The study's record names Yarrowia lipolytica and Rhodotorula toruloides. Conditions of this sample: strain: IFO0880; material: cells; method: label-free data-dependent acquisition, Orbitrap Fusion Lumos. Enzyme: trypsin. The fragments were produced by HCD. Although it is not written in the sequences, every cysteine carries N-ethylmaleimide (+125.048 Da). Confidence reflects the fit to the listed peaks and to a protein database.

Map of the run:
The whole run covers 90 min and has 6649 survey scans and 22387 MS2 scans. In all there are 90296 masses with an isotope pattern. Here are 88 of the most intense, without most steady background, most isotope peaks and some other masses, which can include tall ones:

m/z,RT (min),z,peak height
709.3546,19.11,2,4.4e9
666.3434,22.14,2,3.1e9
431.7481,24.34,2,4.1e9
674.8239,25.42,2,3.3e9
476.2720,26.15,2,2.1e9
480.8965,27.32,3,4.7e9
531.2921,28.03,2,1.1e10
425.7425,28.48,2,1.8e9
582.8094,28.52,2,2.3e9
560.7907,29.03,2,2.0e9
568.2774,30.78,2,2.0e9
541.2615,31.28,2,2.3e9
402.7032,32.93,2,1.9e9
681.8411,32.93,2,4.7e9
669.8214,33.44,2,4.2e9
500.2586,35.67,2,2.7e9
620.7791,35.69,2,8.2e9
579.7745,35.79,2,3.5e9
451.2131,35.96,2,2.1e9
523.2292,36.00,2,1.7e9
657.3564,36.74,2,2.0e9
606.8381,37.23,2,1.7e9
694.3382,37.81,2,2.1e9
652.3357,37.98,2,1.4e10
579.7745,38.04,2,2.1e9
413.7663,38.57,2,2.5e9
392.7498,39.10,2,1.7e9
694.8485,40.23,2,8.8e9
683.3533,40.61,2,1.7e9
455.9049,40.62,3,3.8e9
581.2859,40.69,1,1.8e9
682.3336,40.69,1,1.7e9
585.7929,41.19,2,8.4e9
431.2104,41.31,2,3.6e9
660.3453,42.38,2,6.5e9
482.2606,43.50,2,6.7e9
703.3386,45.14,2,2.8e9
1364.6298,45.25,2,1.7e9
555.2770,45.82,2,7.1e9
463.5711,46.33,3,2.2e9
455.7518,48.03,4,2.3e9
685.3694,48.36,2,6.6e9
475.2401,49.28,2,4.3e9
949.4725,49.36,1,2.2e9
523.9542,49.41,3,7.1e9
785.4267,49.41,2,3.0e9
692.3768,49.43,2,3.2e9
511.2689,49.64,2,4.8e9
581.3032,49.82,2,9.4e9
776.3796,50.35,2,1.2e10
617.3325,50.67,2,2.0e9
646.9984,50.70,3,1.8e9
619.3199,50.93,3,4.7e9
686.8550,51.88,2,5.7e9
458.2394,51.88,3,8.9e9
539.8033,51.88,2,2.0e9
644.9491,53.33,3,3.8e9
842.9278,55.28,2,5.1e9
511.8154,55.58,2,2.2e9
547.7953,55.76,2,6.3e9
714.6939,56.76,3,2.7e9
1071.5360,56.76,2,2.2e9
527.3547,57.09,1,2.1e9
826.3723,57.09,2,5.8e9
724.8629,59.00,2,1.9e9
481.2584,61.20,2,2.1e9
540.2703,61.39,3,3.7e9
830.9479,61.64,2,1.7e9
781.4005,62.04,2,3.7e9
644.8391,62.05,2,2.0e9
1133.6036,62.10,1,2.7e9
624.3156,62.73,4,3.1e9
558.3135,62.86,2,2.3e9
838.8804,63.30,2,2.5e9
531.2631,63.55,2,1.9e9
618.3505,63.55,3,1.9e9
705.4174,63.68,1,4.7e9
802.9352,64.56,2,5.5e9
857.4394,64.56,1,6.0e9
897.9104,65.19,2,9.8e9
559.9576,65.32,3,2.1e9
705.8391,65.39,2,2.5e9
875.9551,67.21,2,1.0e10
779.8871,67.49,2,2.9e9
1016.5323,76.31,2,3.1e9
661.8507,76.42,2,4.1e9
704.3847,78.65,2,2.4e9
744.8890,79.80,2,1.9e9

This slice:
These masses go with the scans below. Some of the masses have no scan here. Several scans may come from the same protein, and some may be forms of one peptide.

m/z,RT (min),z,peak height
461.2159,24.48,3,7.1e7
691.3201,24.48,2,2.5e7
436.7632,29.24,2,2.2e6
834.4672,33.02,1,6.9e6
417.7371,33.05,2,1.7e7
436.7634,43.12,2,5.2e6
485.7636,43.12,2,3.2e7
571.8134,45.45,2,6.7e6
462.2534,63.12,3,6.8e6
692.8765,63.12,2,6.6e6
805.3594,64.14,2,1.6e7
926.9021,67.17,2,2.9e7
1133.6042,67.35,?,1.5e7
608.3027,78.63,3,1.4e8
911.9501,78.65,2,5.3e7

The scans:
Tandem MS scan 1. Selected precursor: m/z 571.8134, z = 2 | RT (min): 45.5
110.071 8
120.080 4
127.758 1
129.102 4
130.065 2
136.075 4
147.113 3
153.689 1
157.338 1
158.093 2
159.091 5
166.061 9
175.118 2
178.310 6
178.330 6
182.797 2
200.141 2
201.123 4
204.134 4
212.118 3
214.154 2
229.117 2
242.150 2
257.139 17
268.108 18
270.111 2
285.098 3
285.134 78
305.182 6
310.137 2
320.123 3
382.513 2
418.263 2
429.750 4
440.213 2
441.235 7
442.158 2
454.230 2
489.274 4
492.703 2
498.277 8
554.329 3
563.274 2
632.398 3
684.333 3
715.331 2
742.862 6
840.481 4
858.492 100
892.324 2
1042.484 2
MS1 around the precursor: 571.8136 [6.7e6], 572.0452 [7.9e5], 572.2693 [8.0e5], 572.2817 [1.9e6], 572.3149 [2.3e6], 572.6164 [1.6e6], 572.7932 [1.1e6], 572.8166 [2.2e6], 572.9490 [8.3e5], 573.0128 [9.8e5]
Sequence: FHPETLITGK [99%]
From: Tubulin alpha chain (FGENESH: predicted gene_11.138, A0A0K3CRK8)
Labelled peaks: 110.071 imm H | 120.080 imm F | 129.102 y1-H2O+ | 147.113 y1+ | 204.134 y2+ | 257.139 a2+ | 285.134 b2+ | 305.182 y3+ | 418.263 y4+ | 429.750 y8++ | 441.235 int(PETL) | 489.274 y9-H2O++ | 498.277 y9++ | 632.398 y6+ | 840.481 y8-H2O+ | 858.492 y8+

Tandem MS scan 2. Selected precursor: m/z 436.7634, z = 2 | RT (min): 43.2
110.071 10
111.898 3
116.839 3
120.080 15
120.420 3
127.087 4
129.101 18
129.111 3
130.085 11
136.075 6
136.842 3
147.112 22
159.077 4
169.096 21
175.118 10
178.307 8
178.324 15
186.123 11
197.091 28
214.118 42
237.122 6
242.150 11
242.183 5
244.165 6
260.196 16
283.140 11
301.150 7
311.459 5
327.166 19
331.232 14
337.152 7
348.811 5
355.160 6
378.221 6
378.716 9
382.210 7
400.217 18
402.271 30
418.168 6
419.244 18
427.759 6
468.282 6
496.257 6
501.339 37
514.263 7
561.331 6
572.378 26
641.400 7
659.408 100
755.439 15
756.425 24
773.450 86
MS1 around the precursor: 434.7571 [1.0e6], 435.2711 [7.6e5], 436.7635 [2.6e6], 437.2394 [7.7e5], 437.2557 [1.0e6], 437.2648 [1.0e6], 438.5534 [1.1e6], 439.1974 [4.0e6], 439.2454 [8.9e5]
Sequence: VNSAVAAIK [99%]
From: Tubulin alpha chain (FGENESH: predicted gene_11.138, A0A0K3CRK8)
Labelled peaks: 129.101 y1-H2O+ | 130.085 y1-NH3+ | 147.112 y1+ | 159.077 int(SA) | 186.123 a2+ | 197.091 b2-NH3+ | 214.118 b2+ | 242.150 int(AVA) | 260.196 y2+ | 283.140 b3-H2O+ | 301.150 b3+ | 331.232 y3+ | 355.160 b4-NH3+ | 378.221 y8-H2O++ | 378.716 y8-NH3++ | 402.271 y4+ | 427.759 precursor-H2O++ | 501.339 y5+ | 572.378 y6+ | 641.400 y7-H2O+ | 659.408 y7+ | 755.439 y8-H2O+ | 756.425 y8-NH3+ | 773.450 y8+

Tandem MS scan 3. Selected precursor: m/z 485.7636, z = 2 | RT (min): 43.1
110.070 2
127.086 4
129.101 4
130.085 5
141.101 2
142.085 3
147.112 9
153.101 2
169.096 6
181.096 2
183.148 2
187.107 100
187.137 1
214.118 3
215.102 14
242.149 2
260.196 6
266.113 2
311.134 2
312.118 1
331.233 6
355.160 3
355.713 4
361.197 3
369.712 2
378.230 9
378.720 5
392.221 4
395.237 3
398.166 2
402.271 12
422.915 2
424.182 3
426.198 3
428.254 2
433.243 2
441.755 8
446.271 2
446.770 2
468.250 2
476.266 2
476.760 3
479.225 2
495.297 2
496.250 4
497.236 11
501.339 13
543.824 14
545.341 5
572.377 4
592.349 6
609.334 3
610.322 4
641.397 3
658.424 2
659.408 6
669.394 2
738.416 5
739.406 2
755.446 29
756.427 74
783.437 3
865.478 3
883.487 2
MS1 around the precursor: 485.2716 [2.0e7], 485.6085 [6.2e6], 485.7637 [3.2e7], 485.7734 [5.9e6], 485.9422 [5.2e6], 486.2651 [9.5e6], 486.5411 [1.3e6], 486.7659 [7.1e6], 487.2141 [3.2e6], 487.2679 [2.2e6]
Compared with scan 2, the neutral mass is about 98.00 Da heavier. The two peak together, so the shorter may have broken off the longer in the ion source. Shared peaks include that scan's y1+, y2+, y3+, y4+, y5+, y6+ and y7+. Moved by the same mass: that scan's b2+ to 312.118 (b3+ here).
Sequence: DVN[-17.0265]SAVAAIK [90%]
From: Tubulin alpha chain (FGENESH: predicted gene_11.138, A0A0K3CRK8)
Labelled peaks: 129.101 y1-H2O+ | 130.085 y1-NH3+ | 147.112 y1+ | 187.107 a2+ | 215.102 b2+ | 242.149 int(AVA) | 260.196 y2+ | 312.118 b3+ | 331.233 y3+ | 355.160 int(VN[-17.0265]SA) | 369.712 y8-H2O++ | 378.720 y8++ | 402.271 y4+ | 428.254 y9++ | 476.760 precursor-H2O++ | 501.339 y5+ | 572.377 y6+ | 641.397 y7-H2O+ | 659.408 y7+ | 738.416 y8-H2O+ | 739.406 y8-NH3+ | 756.427 y8+

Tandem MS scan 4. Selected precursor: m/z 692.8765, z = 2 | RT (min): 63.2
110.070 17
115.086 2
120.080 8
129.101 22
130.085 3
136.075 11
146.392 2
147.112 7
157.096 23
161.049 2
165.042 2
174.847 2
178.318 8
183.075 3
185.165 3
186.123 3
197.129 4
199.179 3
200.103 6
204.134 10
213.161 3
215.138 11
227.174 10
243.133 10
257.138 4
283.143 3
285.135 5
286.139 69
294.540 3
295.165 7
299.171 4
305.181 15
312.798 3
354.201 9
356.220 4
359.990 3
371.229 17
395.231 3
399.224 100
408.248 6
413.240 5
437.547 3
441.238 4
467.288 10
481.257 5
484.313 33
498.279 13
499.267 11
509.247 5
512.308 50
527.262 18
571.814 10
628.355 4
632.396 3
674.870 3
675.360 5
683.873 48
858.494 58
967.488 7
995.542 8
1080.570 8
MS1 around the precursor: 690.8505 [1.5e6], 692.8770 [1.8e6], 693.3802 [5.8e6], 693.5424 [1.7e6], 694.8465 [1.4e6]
Against scan 1, the neutral mass is about 242.13 Da heavier. Shared peaks include that scan's y1+, y2+, y3+, y6+, y8+ and y9++. Shifted by that mass: scan 1's b2+ to 527.262 (b4+ here).
Sequence: Q[+0.9840]LFHPETLITGK [99%]
From: Tubulin alpha chain (FGENESH: predicted gene_11.138, A0A0K3CRK8)
Labelled peaks: 110.070 imm H | 120.080 imm F | 129.101 y1-H2O+ | 130.085 y1-NH3+ | 147.112 y1+ | 186.123 y2-H2O+ | 204.134 y2+ | 215.138 a2+ | 243.133 b2+ | 305.181 y3+ | 498.279 y9++ | 499.267 a4+ | 509.247 b4-H2O+ | 527.262 b4+ | 571.814 y10++ | 628.355 y11++ | 632.396 y6+ | 683.873 precursor-H2O++ | 858.494 y8+ | 967.488 b8+ | 995.542 y9+ | 1080.570 b9+

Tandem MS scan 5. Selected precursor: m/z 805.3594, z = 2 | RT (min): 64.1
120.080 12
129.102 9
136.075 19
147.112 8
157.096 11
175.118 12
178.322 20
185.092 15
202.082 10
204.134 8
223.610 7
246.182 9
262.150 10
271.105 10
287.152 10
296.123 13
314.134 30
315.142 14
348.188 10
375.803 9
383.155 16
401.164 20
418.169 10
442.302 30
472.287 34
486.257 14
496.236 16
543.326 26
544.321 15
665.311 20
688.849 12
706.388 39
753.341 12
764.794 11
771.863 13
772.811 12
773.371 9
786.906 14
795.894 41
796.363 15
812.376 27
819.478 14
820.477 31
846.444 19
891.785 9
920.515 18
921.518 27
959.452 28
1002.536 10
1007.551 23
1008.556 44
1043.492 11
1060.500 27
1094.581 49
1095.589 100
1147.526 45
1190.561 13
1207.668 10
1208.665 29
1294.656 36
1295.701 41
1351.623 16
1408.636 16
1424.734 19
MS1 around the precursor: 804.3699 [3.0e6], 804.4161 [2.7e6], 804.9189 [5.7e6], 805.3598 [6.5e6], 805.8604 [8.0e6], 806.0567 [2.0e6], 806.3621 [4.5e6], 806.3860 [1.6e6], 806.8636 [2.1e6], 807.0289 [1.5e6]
Sequence: SNGGFSTFFSETGSGK [99%]
From: Tubulin alpha chain (FGENESH: predicted gene_11.138, A0A0K3CRK8)
Labelled peaks: 120.080 imm F | 129.102 y1-H2O+ | 147.112 y1+ | 202.082 b2+ | 204.134 y2+ | 348.188 y4+ | 665.311 y7+ | 753.341 y15-NH3++ | 796.363 precursor-H2O++ | 812.376 y8+ | 959.452 y9+ | 1060.500 y10+ | 1147.526 y11+ | 1351.623 y13+ | 1408.636 y14+

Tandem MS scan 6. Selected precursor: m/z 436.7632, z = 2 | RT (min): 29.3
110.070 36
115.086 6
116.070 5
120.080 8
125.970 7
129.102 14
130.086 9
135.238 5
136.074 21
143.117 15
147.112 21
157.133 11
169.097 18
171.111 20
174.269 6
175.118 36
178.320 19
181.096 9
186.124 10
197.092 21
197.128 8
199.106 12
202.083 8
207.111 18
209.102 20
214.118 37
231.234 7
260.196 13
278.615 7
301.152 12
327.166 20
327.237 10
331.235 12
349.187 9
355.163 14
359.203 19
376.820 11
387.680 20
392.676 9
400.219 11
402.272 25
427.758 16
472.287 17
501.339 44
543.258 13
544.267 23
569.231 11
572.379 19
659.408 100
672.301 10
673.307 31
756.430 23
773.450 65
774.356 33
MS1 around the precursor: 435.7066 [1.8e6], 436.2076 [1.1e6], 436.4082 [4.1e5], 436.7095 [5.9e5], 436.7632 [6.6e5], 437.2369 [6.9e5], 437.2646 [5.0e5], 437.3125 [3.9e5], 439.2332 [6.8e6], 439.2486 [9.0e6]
The same precursor as scan 2, but 14 min earlier. The peaks in common include scan 2's y1+, y2+, y3+, y4+, y5+, y6+, y7+ and y8+.
Sequence: VNSAVAAIK [99%]
From: Tubulin alpha chain (FGENESH: predicted gene_11.138, A0A0K3CRK8)
Labelled peaks: 129.102 y1-H2O+ | 130.086 y1-NH3+ | 143.117 int(AV-CO) | 147.112 y1+ | 171.111 int(AV) | 186.124 a2+ | 197.092 b2-NH3+ | 202.083 int(NS) | 214.118 b2+ | 260.196 y2+ | 301.152 b3+ | 331.235 y3+ | 355.163 b4-NH3+ | 402.272 y4+ | 427.758 precursor-H2O++ | 501.339 y5+ | 572.379 y6+ | 659.408 y7+ | 756.430 y8-NH3+ | 773.450 y8+

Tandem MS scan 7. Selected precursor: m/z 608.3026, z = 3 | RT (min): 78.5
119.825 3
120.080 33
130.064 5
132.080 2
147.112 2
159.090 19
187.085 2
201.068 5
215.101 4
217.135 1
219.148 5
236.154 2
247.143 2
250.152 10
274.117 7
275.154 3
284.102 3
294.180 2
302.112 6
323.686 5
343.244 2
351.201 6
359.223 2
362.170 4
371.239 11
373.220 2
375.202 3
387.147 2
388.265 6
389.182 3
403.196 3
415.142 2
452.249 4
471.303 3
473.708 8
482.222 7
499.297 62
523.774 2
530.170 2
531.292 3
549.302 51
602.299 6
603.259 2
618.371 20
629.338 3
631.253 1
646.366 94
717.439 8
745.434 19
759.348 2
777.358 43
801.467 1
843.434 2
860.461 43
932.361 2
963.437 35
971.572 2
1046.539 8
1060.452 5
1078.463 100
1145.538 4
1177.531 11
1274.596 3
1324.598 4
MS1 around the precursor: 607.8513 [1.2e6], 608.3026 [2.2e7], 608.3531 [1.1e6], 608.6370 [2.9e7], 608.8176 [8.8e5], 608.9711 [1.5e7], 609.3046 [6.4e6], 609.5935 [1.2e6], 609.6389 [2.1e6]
Sequence: RTIQFVDWCPTGFK [99%]
From: Tubulin alpha chain (FGENESH: predicted gene_11.138, A0A0K3CRK8)
Labelled peaks: 120.080 imm F | 147.112 y1+ | 159.090 imm W | 215.101 int(VD) | 219.148 int(FV-CO) | 247.143 int(FV) | 250.152 b4++ | 274.117 int(DW-CO) | 275.154 y5++ | 294.180 y2+ | 302.112 int(DW) | 323.686 b5++ | 343.244 a3+ | 351.201 y3+ | 362.170 int(FVD) | 371.239 b3+ | 373.220 b6++ | 375.202 int(QFV) | 387.147 int(WC-CO) | 389.182 y6++ | 403.196 int(PTGF) | 415.142 int(WC) | 452.249 y4+ | 471.303 a4+ | 473.708 y7-NH3++ | 482.222 y7++ | 499.297 b4+ | 523.774 b8++ | 530.170 int(DWC) | 531.292 y5-H2O+ | 549.302 y5+ | 602.299 precursor-H2O+++ | 618.371 a5+ | 629.338 b5-NH3+ | 646.366 b5+ | 717.439 a6+ | 745.434 b6+ | 759.348 y6-H2O+ | 777.358 y6+ | 843.434 b7-NH3+ | 860.461 b7+ | 963.437 y7+ | 1046.539 b8+ | 1060.452 y8-H2O+ | 1078.463 y8+ | 1177.531 y9+ | 1274.596 b9+ | 1324.598 y10+

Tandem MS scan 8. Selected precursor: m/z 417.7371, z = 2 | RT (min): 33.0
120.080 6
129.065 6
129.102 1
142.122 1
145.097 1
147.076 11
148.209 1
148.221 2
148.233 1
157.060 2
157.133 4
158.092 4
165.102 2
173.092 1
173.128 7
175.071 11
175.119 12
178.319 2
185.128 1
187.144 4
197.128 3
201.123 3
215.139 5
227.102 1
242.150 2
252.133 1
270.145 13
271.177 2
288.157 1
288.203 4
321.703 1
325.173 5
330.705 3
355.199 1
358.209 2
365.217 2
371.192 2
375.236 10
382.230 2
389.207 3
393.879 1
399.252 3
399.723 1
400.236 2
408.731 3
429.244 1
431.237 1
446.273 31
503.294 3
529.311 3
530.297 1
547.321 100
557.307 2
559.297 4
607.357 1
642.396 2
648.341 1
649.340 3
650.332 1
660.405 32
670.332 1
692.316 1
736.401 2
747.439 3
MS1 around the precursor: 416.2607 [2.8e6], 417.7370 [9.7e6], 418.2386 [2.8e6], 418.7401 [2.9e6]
Sequence: SSITASLR [99%]
From: Tubulin alpha chain (FGENESH: predicted gene_11.138, A0A0K3CRK8)
Labelled peaks: 145.097 int(TA-CO) | 147.076 a2+ | 157.060 b2-H2O+ | 158.092 y1-NH3+ | 173.092 int(TA) | 173.128 int(SI-CO) | 175.071 b2+ | 175.119 y1+ | 187.144 int(IT-CO) | 197.128 int(IT-H2O) | 201.123 int(SI) | 215.139 int(IT) | 270.145 b3-H2O+ | 271.177 y2-NH3+ | 288.157 b3+ | 288.203 y2+ | 321.703 y6-H2O++ | 330.705 y6++ | 358.209 y3-NH3+ | 365.217 y7-H2O++ | 371.192 b4-H2O+ | 375.236 y3+ | 389.207 b4+ | 408.731 precursor-H2O++ | 429.244 y4-NH3+ | 446.273 y4+ | 529.311 y5-H2O+ | 530.297 y5-NH3+ | 547.321 y5+ | 642.396 y6-H2O+ | 660.405 y6+ | 747.439 y7+

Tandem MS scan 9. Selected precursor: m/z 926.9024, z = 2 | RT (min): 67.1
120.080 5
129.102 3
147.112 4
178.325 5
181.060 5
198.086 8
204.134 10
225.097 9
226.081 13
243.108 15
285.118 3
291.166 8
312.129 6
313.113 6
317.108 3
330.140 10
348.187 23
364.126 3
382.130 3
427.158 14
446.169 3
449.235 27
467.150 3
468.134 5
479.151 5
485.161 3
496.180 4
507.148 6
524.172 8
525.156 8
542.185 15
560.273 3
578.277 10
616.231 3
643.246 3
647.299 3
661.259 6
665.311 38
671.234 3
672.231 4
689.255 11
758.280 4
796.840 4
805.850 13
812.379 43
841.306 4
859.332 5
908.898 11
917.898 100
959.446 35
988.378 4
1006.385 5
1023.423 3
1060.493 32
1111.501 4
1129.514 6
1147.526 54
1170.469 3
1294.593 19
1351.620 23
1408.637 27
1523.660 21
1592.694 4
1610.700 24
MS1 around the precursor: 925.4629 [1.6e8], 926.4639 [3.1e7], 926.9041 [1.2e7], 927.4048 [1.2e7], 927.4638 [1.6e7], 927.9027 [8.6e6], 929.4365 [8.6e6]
Against scan 5, this peptide measures about 243.09 Da heavier. Recurring here: that scan's y4+, y7+, y8+, y9+, y10+, y11+, y13+ and y14+.
Sequence: QNSN[+0.9840]GGFSTFFSETGSGK [99%]
From: Tubulin alpha chain (FGENESH: predicted gene_11.138, A0A0K3CRK8)
Labelled peaks: 120.080 imm F | 129.102 y1-H2O+ | 147.112 y1+ | 204.134 y2+ | 225.097 b2-H2O+ | 226.081 b2-NH3+ | 243.108 b2+ | 291.166 y3+ | 312.129 b3-H2O+ | 313.113 b3-NH3+ | 317.108 int(NSN[+0.9840]) | 330.140 b3+ | 348.187 y4+ | 427.158 b4-H2O+ | 449.235 y5+ | 485.161 b5-NH3+ | 542.185 b6-NH3+ | 560.273 y6-H2O+ | 578.277 y6+ | 647.299 y7-H2O+ | 665.311 y7+ | 689.255 b7-NH3+ | 796.840 y16-H2O++ | 805.850 y16++ | 812.379 y8+ | 917.898 precursor-H2O++ | 959.446 y9+ | 1023.423 b10-H2O+ | 1060.493 y10+ | 1129.514 y11-H2O+ | 1147.526 y11+ | 1294.593 y12+ | 1351.620 y13+ | 1408.637 y14+ | 1523.660 y15+ | 1592.694 y16-H2O+ | 1610.700 y16+

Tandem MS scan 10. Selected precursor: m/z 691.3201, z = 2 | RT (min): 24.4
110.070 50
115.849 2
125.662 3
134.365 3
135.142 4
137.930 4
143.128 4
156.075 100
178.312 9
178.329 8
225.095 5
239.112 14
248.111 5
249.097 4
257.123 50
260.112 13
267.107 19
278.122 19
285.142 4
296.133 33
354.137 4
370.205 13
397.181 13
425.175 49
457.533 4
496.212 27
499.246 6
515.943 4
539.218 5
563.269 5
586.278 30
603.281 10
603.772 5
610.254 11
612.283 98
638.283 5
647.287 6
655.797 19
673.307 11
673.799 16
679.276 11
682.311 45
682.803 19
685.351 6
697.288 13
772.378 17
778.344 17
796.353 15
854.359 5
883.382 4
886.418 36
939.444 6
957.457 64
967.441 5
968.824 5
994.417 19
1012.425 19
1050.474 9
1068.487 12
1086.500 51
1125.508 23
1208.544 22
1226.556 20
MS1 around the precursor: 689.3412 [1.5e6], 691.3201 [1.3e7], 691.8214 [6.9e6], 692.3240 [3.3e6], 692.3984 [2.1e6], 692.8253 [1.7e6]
Sequence: ASHEANSVSELTH [99%]
From: Tubulin alpha chain (FGENESH: predicted gene_11.138, A0A0K3CRK8)
Labelled peaks: 110.070 imm H | 156.075 y1+ | 225.095 int(SH) | 239.112 y2-H2O+ | 249.097 int(HE-H2O) | 257.123 y2+ | 267.107 int(HE) | 278.122 b3-H2O+ | 296.133 b3+ | 354.137 int(SHE) | 370.205 y3+ | 397.181 a4+ | 425.175 b4+ | 496.212 b5+ | 499.246 y4+ | 586.278 y5+ | 603.281 y11-H2O++ | 603.772 y11-NH3++ | 610.254 b6+ | 612.283 y11++ | 647.287 y12-NH3++ | 655.797 y12++ | 679.276 b7-H2O+ | 682.311 precursor-H2O++ | 682.803 precursor-NH3++ | 685.351 y6+ | 697.288 b7+ | 772.378 y7+ | 778.344 b8-H2O+ | 796.353 b8+ | 883.382 b9+ | 886.418 y8+ | 939.444 y9-H2O+ | 957.457 y9+ | 994.417 b10-H2O+ | 1012.425 b10+ | 1068.487 y10-H2O+ | 1086.500 y10+ | 1125.508 b11+ | 1208.544 b12-H2O+ | 1226.556 b12+

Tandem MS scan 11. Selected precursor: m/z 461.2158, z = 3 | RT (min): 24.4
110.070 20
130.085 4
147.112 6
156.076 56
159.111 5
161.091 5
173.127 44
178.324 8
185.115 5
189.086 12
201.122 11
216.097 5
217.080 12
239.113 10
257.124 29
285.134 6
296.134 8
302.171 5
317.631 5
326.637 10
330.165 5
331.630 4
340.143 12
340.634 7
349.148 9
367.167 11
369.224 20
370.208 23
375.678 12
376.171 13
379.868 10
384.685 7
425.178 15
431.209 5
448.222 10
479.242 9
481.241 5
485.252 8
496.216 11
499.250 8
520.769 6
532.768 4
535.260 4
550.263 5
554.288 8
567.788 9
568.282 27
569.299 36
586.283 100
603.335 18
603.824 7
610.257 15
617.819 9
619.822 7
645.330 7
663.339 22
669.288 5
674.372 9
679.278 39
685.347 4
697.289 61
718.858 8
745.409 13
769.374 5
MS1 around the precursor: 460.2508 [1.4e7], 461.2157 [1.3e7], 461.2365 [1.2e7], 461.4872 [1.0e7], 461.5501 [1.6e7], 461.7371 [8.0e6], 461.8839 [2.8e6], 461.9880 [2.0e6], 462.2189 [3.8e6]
Same neutral mass as scan 10, at another charge and at about the same time. Shared peaks include that scan's b6+, b7+, y1+, y2+, y3+, y4+, y5+ and y6+.
Sequence: ASHEANSVSELTH [99%]
From: Tubulin alpha chain (FGENESH: predicted gene_11.138, A0A0K3CRK8)
Labelled peaks: 110.070 imm H | 156.076 y1+ | 189.086 int(SE-CO) | 217.080 int(SE) | 239.113 y2-H2O+ | 257.124 y2+ | 296.134 b3+ | 330.165 int(SEL) | 340.143 b7-H2O++ | 340.634 b7-NH3++ | 349.148 b7++ | 370.208 y3+ | 425.178 b4+ | 481.241 y4-H2O+ | 496.216 b5+ | 499.250 y4+ | 586.283 y5+ | 610.257 b6+ | 679.278 b7-H2O+ | 685.347 y6+ | 697.289 b7+

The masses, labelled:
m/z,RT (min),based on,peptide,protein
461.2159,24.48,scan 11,ASHEANSVSELTH,Tubulin alpha chain (A0A0K3CRK8)
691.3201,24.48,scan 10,ASHEANSVSELTH,Tubulin alpha chain (A0A0K3CRK8)
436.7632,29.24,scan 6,VNSAVAAIK,Tubulin alpha chain (A0A0K3CRK8)
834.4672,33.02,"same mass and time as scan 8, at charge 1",SSITASLR,Tubulin alpha chain (A0A0K3CRK8)
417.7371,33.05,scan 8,SSITASLR,Tubulin alpha chain (A0A0K3CRK8)
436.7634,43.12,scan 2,VNSAVAAIK,Tubulin alpha chain (A0A0K3CRK8)
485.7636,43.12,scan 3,DVN[-17.0265]SAVAAIK,Tubulin alpha chain (A0A0K3CRK8)
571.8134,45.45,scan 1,FHPETLITGK,Tubulin alpha chain (A0A0K3CRK8)
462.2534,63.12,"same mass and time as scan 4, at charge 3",Q[+0.9840]LFHPETLITGK,Tubulin alpha chain (A0A0K3CRK8)
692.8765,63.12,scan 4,Q[+0.9840]LFHPETLITGK,Tubulin alpha chain (A0A0K3CRK8)
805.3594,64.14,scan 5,SNGGFSTFFSETGSGK,Tubulin alpha chain (A0A0K3CRK8)
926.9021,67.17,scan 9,QNSN[+0.9840]GGFSTFFSETGSGK,Tubulin alpha chain (A0A0K3CRK8)
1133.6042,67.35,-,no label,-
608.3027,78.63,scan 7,RTIQFVDWCPTGFK,Tubulin alpha chain (A0A0K3CRK8)
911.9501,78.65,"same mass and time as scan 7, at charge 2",RTIQFVDWCPTGFK,Tubulin alpha chain (A0A0K3CRK8)

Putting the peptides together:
- Scans 1, 2, 3, 4, 5, 6, 7, 8, 9, 10 and 11: 9 peptides of Tubulin alpha chain (FGENESH: predicted gene_11.138, A0A0K3CRK8). These scans cover residues 44-61, 86-97, 237-244, 282-294, 328-337 and 340-353 of its 448 residues.